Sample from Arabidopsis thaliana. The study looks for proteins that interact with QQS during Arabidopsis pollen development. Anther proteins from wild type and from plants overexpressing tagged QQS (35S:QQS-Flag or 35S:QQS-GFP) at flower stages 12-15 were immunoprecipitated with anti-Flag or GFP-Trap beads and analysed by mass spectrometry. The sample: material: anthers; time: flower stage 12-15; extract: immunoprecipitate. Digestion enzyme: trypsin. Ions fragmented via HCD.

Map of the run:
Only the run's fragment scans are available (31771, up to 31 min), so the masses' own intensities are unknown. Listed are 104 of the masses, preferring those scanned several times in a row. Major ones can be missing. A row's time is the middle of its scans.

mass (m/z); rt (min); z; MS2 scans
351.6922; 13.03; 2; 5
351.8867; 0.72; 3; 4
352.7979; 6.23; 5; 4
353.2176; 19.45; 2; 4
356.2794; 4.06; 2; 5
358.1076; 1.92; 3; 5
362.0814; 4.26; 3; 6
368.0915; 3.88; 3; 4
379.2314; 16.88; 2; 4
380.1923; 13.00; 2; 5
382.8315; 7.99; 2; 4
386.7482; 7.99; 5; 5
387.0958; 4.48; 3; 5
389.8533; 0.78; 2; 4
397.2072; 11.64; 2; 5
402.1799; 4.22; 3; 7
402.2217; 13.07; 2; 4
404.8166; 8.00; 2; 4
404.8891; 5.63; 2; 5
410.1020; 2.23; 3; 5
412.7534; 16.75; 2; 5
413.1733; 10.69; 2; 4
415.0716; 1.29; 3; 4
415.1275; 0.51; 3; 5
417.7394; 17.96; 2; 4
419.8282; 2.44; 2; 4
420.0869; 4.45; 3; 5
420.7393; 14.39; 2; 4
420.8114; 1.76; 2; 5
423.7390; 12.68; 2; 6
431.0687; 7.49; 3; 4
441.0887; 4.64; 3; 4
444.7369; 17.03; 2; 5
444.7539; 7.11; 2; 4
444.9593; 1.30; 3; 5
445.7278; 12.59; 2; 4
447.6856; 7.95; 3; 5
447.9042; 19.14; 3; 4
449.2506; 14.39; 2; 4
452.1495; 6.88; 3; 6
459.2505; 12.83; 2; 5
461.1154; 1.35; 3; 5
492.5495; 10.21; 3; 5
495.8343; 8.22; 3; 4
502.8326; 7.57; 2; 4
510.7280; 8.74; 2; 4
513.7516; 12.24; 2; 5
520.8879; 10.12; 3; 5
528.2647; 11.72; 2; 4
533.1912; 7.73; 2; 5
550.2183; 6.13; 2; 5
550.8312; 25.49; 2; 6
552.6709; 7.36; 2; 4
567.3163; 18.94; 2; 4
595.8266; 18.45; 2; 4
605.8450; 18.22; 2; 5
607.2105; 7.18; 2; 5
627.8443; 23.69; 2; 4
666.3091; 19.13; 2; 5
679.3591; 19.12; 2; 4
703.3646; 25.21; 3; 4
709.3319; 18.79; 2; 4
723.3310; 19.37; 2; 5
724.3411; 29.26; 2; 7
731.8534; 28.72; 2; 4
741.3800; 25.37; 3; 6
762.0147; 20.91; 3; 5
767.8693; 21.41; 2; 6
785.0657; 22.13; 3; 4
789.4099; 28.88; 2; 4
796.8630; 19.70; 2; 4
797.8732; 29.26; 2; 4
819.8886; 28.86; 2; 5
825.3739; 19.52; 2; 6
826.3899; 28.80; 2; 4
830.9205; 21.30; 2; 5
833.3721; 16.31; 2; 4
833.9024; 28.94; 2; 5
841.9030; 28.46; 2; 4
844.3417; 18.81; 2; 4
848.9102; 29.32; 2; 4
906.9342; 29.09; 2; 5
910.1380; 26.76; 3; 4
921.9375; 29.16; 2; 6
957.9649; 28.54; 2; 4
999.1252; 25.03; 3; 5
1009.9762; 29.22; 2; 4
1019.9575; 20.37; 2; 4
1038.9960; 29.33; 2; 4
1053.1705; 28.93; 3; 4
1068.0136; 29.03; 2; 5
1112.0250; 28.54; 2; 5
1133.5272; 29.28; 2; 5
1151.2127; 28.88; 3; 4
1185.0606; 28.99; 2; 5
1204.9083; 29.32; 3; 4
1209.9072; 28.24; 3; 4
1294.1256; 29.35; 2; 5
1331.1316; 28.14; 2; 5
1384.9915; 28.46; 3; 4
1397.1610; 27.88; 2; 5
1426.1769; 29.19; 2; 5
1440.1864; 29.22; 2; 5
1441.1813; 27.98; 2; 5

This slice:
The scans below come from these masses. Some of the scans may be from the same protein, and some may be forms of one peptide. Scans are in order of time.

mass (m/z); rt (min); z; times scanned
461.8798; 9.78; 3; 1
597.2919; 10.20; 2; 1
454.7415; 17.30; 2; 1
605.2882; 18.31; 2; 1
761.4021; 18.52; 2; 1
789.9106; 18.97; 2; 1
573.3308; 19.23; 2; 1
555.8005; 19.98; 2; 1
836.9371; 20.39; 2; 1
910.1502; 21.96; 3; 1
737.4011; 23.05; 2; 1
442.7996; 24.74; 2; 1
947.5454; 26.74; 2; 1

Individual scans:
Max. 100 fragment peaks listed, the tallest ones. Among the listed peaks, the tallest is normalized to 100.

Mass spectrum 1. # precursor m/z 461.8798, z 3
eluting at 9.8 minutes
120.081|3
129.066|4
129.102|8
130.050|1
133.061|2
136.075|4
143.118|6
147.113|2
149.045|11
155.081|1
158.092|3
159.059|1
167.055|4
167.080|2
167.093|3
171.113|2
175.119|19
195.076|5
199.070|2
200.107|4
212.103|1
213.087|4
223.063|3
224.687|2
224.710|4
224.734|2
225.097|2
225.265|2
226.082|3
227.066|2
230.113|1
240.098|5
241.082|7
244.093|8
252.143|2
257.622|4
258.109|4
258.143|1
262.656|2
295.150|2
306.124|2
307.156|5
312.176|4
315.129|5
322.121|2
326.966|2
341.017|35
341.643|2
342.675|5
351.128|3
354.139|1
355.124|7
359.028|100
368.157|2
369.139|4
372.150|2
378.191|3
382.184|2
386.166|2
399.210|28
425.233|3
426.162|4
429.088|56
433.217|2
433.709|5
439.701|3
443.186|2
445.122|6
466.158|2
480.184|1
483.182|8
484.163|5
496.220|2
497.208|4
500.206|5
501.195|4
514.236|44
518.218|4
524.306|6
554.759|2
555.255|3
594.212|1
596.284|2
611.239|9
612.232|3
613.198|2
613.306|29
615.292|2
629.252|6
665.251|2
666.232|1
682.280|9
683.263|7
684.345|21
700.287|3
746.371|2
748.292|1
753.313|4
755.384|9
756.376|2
Likeliest peptide: QEQDQAAVDSHR - firm, 99%
Peak annotations: 143.12 is int AV-28, 158.09 is y1-17, 171.11 is int AV, 175.12 is y1, 200.11 is y3^2, 225.10 is int SH, 230.11 is a2, 240.10 is b2-18, 241.08 is b2-17, 244.09 is int QD, 257.62 is y4^2, 258.11 is b2, 295.15 is y2-17, 307.16 is y5^2, 312.18 is y2, 315.13 is int DQA, 342.68 is y6^2, 368.16 is b3-18, 369.14 is b3-17, 372.15 is int QDQ, 378.19 is y7^2, 382.18 is y3-17, 386.17 is b3, 399.21 is y3, 433.22 is y8-18^2, 433.71 is y8-17^2, 443.19 is int QDQA, 483.18 is b4-18, 484.16 is b4-17, 496.22 is y4-18, 497.21 is y4-17, 501.20 is b4, 514.24 is y4, 554.76 is y10-18^2, 555.26 is y10-17^2, 596.28 is y5-17, 611.24 is b5-18, 612.23 is b5-17, 613.31 is y5, 629.25 is b5, 682.28 is b6-18, 683.26 is b6-17, 684.35 is y6, 700.29 is b6, 753.31 is b7-18, 755.38 is y7

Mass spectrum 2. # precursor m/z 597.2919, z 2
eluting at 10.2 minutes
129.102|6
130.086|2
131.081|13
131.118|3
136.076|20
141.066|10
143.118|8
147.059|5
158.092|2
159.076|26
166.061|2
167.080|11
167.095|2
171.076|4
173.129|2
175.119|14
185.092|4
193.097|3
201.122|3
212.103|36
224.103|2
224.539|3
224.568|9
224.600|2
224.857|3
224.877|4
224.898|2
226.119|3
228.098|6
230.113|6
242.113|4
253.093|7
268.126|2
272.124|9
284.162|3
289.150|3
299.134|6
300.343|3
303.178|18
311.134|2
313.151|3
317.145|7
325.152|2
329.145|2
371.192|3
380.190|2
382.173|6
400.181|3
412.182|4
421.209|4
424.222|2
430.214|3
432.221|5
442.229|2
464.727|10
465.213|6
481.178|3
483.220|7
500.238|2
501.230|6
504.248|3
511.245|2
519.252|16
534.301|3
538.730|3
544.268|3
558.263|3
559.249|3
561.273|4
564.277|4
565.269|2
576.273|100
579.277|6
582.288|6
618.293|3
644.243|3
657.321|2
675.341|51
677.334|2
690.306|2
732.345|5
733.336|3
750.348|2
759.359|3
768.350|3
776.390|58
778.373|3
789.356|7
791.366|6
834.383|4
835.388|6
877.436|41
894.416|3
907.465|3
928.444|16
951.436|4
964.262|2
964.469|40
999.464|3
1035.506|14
Likeliest peptide: ASASTTVGSEQR - firm, 99%
Peak annotations: 131.08 is a2, 141.07 is b2-18, 158.09 is y1-17, 159.08 is b2, 173.13 is int TV-28, 175.12 is y1, 201.12 is int TV, 212.10 is b3-18, 230.11 is b3, 289.15 is a4, 299.13 is b4-18, 303.18 is y2, 317.15 is b4, 400.18 is b5-18, 430.21 is y8-18^2, 432.22 is y3, 501.23 is b6-18, 519.25 is y4, 558.26 is y5-18, 559.25 is y5-17, 576.27 is y5, 657.32 is b8-18, 759.36 is y7-17, 776.39 is y7, 877.44 is y8, 964.47 is y9, 1035.51 is y10

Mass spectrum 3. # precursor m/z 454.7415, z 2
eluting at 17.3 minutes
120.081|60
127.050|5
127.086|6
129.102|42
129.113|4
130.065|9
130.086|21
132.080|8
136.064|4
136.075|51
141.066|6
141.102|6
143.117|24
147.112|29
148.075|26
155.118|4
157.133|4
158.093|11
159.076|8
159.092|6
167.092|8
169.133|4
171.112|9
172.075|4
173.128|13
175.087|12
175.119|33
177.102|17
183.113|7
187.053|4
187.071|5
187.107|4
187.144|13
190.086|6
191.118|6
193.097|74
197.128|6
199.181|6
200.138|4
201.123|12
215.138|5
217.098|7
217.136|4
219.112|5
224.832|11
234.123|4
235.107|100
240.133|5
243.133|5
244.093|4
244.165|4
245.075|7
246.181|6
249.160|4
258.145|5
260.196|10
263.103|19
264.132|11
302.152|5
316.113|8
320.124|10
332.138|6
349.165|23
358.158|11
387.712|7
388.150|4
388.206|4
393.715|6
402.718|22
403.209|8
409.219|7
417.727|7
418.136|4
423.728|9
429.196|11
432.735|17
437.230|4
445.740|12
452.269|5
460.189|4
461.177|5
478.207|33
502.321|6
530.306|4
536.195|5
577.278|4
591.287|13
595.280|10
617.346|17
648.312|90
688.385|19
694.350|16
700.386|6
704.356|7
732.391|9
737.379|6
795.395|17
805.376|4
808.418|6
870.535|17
Likeliest peptide: QYDELLK - good, 90%
Peak annotations: 129.10 is y1-18, 130.09 is y1-17, 136.08 is Imm-Y, 147.11 is y1, 260.20 is y2, 264.13 is a2, 502.32 is y4, 536.20 is b4, 617.35 is y5

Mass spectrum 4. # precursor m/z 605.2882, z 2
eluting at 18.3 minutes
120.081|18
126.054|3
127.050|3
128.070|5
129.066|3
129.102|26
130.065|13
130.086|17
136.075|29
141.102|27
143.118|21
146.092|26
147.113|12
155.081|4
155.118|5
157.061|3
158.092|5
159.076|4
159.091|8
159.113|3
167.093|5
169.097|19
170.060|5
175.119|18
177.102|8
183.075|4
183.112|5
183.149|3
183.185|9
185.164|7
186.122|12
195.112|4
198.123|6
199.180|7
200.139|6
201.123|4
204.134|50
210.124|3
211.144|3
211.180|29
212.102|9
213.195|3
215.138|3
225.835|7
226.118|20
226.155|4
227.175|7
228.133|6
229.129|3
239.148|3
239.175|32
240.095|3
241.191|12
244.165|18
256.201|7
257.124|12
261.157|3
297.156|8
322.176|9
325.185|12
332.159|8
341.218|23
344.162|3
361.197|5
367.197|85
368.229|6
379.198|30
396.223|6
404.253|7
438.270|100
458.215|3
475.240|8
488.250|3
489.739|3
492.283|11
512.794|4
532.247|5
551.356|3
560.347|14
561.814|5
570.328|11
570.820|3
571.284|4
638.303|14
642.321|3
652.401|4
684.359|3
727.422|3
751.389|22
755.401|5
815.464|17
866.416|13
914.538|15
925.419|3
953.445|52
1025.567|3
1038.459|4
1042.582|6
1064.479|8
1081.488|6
Likeliest peptide: [Carbamidomethyl]-AQSDLYNWR - good, 85%
Peak annotations: 129.07 is b1, 136.08 is Imm-Y, 158.09 is y1-17, 159.09 is Imm-W, 175.12 is y1, 229.13 is a2, 240.10 is b2-17, 257.12 is b2, 344.16 is b3, 361.20 is y2, 458.22 is y3-17, 475.24 is y3, 532.25 is y8-18^2, 638.30 is y4, 751.39 is y5, 866.42 is y6, 953.45 is y7, 1064.48 is y8-17, 1081.49 is y8

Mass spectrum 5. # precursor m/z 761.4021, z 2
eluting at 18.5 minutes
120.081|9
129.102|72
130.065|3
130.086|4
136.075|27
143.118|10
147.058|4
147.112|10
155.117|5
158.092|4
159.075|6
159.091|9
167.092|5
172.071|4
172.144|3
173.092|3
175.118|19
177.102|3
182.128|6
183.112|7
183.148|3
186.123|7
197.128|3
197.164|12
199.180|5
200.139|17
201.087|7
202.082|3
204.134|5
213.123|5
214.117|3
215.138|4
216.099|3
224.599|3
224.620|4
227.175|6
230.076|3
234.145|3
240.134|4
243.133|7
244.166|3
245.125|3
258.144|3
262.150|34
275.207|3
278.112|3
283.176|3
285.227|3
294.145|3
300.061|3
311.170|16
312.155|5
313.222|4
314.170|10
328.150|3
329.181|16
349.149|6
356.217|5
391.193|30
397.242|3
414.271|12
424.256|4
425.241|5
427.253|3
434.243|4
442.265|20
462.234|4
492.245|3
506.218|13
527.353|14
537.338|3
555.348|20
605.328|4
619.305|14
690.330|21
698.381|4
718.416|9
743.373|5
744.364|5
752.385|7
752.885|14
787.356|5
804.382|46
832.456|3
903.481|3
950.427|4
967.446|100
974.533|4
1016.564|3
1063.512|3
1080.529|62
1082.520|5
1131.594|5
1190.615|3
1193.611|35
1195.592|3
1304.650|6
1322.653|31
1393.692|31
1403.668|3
Likeliest peptide: KAELLYNAIDESR - firm, 99%
Peak annotations: 136.08 is Imm-Y, 158.09 is y1-17, 172.14 is a2, 173.09 is int AE-28, 175.12 is y1, 182.13 is b2-18, 183.11 is b2-17, 199.18 is int LL-28, 200.14 is b2, 201.09 is int AE, 215.14 is int EL-28, 227.18 is int LL, 243.13 is int EL, 245.13 is y2-17, 262.15 is y2, 278.11 is int YN, 311.17 is b3-18, 312.16 is b3-17, 314.17 is int AEL, 329.18 is b3, 349.15 is int YNA, 356.22 is int ELL, 391.19 is y3, 414.27 is a4, 424.26 is b4-18, 425.24 is b4-17, 427.25 is int AELL, 442.27 is b4, 462.23 is int LYNA, 506.22 is y4, 527.35 is a5, 537.34 is b5-18, 555.35 is b5, 619.31 is y5, 718.42 is b6, 752.39 is prec-18^2, 752.89 is prec-17^2, 787.36 is y7-17, 804.38 is y7, 832.46 is b7, 950.43 is y8-17, 967.45 is y8, 1080.53 is y9, 1131.59 is b10, 1193.61 is y10, 1304.65 is y11-18, 1322.65 is y11, 1393.69 is y12

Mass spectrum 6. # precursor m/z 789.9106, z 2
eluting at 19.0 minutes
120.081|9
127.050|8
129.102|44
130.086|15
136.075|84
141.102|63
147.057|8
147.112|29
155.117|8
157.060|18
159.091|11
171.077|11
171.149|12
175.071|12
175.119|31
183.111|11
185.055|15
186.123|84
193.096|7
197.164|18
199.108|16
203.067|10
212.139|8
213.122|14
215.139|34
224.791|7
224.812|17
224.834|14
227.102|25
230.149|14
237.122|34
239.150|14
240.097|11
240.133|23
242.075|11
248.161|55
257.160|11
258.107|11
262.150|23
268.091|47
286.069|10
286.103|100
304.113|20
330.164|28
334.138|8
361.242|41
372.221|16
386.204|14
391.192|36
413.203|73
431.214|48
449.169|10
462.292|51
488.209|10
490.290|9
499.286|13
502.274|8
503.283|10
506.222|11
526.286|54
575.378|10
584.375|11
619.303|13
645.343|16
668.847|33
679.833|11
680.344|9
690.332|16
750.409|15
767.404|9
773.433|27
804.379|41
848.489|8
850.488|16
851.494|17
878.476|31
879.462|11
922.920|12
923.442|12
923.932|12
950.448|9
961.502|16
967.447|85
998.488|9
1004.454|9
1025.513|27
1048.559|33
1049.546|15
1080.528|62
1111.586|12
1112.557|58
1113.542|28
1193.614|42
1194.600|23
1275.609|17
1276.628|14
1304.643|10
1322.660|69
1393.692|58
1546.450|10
Compared with scan 5, this peptide measures about 57.02 Da heavier. Shared peaks include that scan's y4, y5, y7, y8, y9, y10, y11 and y12. Moved by the same mass: scan 5's b2 to 257.16, b3 to 386.20, b4 to 499.29.
Likeliest peptide: [Carbamidomethyl]-KAELLYNAIDESR - good, 85%
Peak annotations: 136.08 is Imm-Y, 175.12 is y1, 186.12 is b1, 239.15 is b2-18, 240.13 is b2-17, 257.16 is b2, 262.15 is y2, 386.20 is b3, 391.19 is y3, 488.21 is y4-18, 499.29 is b4, 506.22 is y4, 619.30 is y5, 804.38 is y7, 967.45 is y8, 1080.53 is y9, 1193.61 is y10, 1304.64 is y11-18, 1322.66 is y11, 1393.69 is y12

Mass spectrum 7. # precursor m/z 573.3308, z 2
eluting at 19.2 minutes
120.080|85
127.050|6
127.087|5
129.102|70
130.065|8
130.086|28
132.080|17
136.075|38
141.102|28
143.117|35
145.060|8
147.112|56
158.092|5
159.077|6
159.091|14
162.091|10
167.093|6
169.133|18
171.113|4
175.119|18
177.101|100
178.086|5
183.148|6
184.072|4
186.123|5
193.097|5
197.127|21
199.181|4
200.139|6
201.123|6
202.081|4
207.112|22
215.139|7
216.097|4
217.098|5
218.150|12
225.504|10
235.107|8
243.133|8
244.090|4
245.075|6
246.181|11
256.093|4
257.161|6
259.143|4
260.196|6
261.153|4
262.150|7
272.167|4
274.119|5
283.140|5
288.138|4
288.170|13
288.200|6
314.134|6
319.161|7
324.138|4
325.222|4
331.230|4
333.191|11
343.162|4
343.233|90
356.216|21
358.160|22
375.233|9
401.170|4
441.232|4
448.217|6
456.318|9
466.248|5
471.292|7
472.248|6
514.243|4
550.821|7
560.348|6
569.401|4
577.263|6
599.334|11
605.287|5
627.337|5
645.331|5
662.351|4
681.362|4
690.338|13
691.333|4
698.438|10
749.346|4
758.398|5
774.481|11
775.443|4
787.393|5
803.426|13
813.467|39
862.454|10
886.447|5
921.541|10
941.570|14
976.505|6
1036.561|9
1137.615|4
Likeliest peptide: [Carbamidomethyl]-FKDEIIPVK - good, 90%
Peak annotations: 120.08 is Imm-F, 129.10 is y1-18, 130.09 is y1-17, 147.11 is y1, 169.13 is int PV-28, 177.10 is a1, 197.13 is int PV, 215.14 is int EI-28, 243.13 is int EI, 245.08 is int DE, 246.18 is y2, 325.22 is y3-18, 333.19 is b2, 343.23 is y3, 356.22 is int EII, 358.16 is int DEI, 448.22 is b3, 456.32 is y4, 569.40 is y5, 577.26 is b4, 662.35 is a5, 690.34 is b5, 698.44 is y6, 803.43 is b6, 813.47 is y7, 941.57 is y8

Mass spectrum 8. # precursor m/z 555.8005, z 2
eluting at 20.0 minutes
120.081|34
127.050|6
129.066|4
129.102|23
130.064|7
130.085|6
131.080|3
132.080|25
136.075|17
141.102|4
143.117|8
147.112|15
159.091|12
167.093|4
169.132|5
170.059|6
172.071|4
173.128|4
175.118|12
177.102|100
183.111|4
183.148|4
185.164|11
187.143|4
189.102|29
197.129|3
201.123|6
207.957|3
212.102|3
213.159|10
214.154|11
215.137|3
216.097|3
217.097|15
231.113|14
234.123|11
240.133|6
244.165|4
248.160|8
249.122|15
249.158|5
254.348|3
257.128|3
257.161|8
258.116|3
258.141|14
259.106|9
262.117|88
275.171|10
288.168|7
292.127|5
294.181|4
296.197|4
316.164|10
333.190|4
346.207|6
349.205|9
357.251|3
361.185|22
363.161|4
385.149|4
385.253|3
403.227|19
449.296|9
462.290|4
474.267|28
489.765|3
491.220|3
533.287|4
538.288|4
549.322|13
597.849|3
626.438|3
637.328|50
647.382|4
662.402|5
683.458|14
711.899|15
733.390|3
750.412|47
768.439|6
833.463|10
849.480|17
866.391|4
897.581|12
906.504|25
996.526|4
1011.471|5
Likeliest peptide: [Carbamidomethyl]-FGVIYAGAQK - good, 85%
Peak annotations: 120.08 is Imm-F, 129.07 is int AG, 129.10 is y1-18, 130.09 is y1-17, 136.08 is Imm-Y, 147.11 is y1, 177.10 is a1, 185.16 is int VI-28, 213.16 is int VI, 234.12 is a2, 257.16 is y2-18, 258.14 is y2-17, 262.12 is b2, 275.17 is y2, 292.13 is int YAG, 333.19 is a3, 346.21 is y3, 361.19 is b3, 403.23 is y4, 474.27 is b4, 637.33 is b5, 733.39 is y7-17, 750.41 is y7, 849.48 is y8, 906.50 is y9

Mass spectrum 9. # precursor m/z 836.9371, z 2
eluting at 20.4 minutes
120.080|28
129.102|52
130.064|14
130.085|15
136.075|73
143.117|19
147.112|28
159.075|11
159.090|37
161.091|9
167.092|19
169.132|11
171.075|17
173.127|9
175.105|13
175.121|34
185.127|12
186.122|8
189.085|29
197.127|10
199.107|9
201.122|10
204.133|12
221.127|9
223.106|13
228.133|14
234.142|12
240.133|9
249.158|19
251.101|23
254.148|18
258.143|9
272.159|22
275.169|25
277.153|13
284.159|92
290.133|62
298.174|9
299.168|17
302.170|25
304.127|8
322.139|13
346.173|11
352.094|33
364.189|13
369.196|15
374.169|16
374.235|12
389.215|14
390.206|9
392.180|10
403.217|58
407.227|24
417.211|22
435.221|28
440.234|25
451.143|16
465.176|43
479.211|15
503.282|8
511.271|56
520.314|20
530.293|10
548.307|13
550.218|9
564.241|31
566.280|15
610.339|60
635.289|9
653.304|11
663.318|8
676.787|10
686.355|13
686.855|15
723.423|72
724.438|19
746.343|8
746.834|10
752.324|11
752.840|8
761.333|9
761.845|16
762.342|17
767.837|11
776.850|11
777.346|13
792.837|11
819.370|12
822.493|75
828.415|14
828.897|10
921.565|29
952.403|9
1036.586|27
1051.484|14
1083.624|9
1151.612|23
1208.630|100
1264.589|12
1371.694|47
Likeliest peptide: TSLYGDDVVIVAAH[Carbamidomethyl]R - good, 90%
Peak annotations: 136.08 is Imm-Y, 161.09 is a2, 171.08 is b2-18, 175.12 is y1, 189.09 is b2, 284.16 is b3-18, 302.17 is b3, 369.20 is y2, 440.23 is y3, 451.14 is int YGDD, 511.27 is y4, 610.34 is y5, 686.36 is y12^2, 686.86 is y12^2 M+1, 723.42 is y6, 822.49 is y7, 828.42 is prec-17^2, 921.57 is y8, 1036.59 is y9, 1151.61 is y10, 1208.63 is y11, 1371.69 is y12

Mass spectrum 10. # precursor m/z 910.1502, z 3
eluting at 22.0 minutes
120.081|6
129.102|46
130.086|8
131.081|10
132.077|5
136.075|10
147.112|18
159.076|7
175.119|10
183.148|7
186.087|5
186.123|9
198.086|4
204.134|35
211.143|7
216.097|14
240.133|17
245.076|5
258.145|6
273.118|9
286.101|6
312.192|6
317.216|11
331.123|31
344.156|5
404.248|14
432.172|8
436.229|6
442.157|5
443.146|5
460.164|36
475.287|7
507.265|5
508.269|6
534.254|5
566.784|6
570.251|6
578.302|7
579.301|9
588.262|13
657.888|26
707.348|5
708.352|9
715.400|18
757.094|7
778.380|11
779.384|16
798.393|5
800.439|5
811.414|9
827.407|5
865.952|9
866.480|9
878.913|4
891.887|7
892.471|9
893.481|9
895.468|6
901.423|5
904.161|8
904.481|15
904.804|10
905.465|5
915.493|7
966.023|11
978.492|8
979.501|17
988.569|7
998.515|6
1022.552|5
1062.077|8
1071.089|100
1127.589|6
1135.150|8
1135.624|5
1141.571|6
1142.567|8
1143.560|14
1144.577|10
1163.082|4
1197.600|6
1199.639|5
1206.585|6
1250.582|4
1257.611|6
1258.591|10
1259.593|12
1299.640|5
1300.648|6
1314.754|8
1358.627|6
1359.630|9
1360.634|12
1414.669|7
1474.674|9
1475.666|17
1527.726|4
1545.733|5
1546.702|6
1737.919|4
Likeliest peptide: [Carbamidomethyl]-TGDEKPITVSVDDGIRPTTTLASLGK - fair, 80%
Peak annotations: 129.10 is y1-18, 130.09 is y1-17, 131.08 is a1, 147.11 is y1, 159.08 is b1, 183.15 is int PI-28, 186.12 is y2-18, 198.09 is b2-18, 204.13 is y2, 211.14 is int PI, 216.10 is b2, 240.13 is int EK-18, 245.08 is int DE, 258.15 is int EK, 312.19 is int PIT, 317.22 is y3, 331.12 is b3, 404.25 is y4, 432.17 is a4, 442.16 is b4-18, 460.16 is b4, 475.29 is y5, 570.25 is b5-18, 588.26 is b5, 657.89 is y13^2, 715.40 is y14^2, 798.39 is b7, 865.95 is y17^2, 904.16 is prec-18^3, 904.48 is prec-17^3, 915.49 is y18^2, 966.02 is y19^2, 988.57 is y10, 998.52 is b9, 1022.55 is y20^2, 1062.08 is y21-18^2, 1071.09 is y21^2, 1127.59 is b21^2, 1135.15 is y22^2, 1163.08 is b22^2, 1197.60 is b23-18^2, 1299.64 is b12, 1300.65 is b12 M+1, 1314.75 is y13, 1414.67 is b13

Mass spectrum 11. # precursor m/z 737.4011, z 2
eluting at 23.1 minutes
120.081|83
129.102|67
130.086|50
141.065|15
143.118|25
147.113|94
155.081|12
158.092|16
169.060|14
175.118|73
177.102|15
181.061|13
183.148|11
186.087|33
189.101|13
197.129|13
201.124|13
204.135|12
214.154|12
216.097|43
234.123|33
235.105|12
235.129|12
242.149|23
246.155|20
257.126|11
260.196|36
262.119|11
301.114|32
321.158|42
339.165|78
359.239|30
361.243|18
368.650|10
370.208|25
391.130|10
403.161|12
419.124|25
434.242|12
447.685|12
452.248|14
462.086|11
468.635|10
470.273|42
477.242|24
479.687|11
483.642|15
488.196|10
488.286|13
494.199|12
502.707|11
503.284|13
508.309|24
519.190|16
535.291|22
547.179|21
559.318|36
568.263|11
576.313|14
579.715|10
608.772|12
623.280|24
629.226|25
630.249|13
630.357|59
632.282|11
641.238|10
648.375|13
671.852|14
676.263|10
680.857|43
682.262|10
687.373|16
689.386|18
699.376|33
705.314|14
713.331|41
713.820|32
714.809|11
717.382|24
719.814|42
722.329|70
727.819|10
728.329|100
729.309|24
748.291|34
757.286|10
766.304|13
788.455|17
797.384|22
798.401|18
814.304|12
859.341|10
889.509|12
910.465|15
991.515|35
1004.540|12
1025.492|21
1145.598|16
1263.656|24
Likeliest peptide: IPGTTDLQITLC[Propionamide]K - good, 90%
Peak annotations: 129.10 is y1-18, 130.09 is y1-17, 147.11 is y1, 183.15 is a2, 321.16 is y2, 434.24 is y3, 452.25 is b5-18, 535.29 is y4, 630.36 is y5-18, 648.38 is y5, 671.85 is y12-18^2, 680.86 is y12^2, 889.51 is y7, 1004.54 is y8, 1263.66 is y11

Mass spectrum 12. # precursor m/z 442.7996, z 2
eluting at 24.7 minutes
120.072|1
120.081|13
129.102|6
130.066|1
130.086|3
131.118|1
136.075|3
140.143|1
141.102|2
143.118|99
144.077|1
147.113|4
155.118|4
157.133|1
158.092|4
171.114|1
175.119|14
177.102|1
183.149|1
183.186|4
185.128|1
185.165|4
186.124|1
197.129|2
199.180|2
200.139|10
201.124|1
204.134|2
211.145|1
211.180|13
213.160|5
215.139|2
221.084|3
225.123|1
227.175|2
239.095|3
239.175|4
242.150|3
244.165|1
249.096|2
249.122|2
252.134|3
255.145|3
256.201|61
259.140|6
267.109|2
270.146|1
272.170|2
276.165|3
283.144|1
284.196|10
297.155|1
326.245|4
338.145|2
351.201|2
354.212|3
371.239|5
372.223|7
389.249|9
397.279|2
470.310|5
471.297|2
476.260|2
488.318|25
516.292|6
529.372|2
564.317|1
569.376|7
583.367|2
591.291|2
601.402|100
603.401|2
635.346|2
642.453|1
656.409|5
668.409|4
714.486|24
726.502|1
Likeliest peptide: [Carbamidomethyl]-LIIVLTR - good, 90%
Peak annotations: 143.12 is a1, 158.09 is y1-17, 171.11 is b1, 175.12 is y1, 185.17 is int IV-28, 197.13 is int LT-18, 199.18 is int II-28, 213.16 is int IV, 215.14 is int LT, 227.18 is int II, 256.20 is a2, 259.14 is y2-17, 276.17 is y2, 284.20 is b2, 326.25 is int IIV, 371.24 is y3-18, 372.22 is y3-17, 389.25 is y3, 397.28 is b3, 470.31 is y4-18, 471.30 is y4-17, 488.32 is y4, 601.40 is y5, 714.49 is y6

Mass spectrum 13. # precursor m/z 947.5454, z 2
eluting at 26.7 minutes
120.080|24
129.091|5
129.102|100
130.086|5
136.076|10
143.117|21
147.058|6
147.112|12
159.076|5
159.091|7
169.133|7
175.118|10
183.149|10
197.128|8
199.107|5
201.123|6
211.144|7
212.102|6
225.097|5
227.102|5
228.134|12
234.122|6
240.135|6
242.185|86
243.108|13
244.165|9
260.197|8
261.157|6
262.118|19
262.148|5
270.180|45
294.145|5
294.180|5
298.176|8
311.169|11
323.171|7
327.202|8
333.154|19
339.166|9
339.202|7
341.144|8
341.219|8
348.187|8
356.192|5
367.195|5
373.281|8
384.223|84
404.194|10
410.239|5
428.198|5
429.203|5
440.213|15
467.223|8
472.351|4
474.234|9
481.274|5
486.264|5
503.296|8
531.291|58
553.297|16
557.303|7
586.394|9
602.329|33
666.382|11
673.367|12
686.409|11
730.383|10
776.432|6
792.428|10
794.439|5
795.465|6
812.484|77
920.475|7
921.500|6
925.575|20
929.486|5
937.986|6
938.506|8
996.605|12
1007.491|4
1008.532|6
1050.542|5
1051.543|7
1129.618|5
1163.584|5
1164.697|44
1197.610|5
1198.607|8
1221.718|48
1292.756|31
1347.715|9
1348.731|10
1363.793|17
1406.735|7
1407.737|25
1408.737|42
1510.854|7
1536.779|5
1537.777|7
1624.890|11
Likeliest peptide: [Carbamidomethyl]-VINFAAGPAALPENVLLK - fair, 75%
Peak annotations: 120.08 is Imm-F, 129.10 is a1, 130.09 is y1-17, 147.11 is y1, 183.15 is int LP-28, 199.11 is int PE-28, 211.14 is int LP, 227.10 is int PE, 228.13 is int IN, 234.12 is int NF-28, 240.14 is int PAA, 242.19 is a2, 260.20 is y2, 262.12 is int NF, 270.18 is b2, 327.20 is int NVL, 333.15 is int NFA, 341.14 is int PEN, 367.20 is b3-17, 373.28 is y3, 384.22 is b3, 404.19 is int NFAA, 440.21 is int PENV, 472.35 is y4, 503.30 is a4, 531.29 is b4, 553.30 is int PENVL, 586.39 is y5, 602.33 is b5, 666.38 is int PENVLL, 673.37 is b6, 730.38 is b7, 795.47 is y7-17, 812.48 is y7, 925.58 is y8, 996.61 is y9, 1164.70 is y11, 1221.72 is y12, 1292.76 is y13, 1363.79 is y14, 1510.85 is y15, 1624.89 is y16

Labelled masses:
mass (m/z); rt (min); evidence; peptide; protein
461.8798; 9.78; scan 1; QEQDQAAVDSHR; PED1
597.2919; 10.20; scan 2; ASASTTVGSEQR; PSAT2
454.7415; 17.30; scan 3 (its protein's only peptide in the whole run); QYDELLK; Uncharacterized protein F23N14_30 (Q9M2C1) (rests on one peptide)
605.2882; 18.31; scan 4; [Carbamidomethyl]-AQSDLYNWR; PSAT2
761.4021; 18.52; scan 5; KAELLYNAIDESR; PSAT2
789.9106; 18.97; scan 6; [Carbamidomethyl]-KAELLYNAIDESR; PSAT2
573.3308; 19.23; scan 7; [Carbamidomethyl]-FKDEIIPVK; PED1
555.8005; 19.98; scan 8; [Carbamidomethyl]-FGVIYAGAQK; PSAT2
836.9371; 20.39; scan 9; TSLYGDDVVIVAAH[Carbamidomethyl]R; PED1
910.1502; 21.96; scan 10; [Carbamidomethyl]-TGDEKPITVSVDDGIRPTTTLASLGK (uncertain); PED1, if the peptide is right
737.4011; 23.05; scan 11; IPGTTDLQITLC[Propionamide]K; RPN6
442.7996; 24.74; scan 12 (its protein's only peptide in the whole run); [Carbamidomethyl]-LIIVLTR; Pyruvate kinase (Q0WN17) (rests on one peptide)
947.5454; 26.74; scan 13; [Carbamidomethyl]-VINFAAGPAALPENVLLK (uncertain); PSAT2, if the peptide is right

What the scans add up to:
- Scans 1, 7 and 9: 3 peptides of 3-ketoacyl-CoA thiolase 2, peroxisomal (PED1, Q56WD9). These scans cover residues 45-59, 212-223 and 234-242 of its 462 residues. Scan 10 may belong here too.
- Scans 2, 4, 5, 6 and 8: 4 peptides of Phosphoserine aminotransferase 2, chloroplastic (PSAT2, Q9SHP0). These scans cover residues 51-62, 81-89, 248-257 and 331-343 of its 422 residues. Scan 13 may belong here too.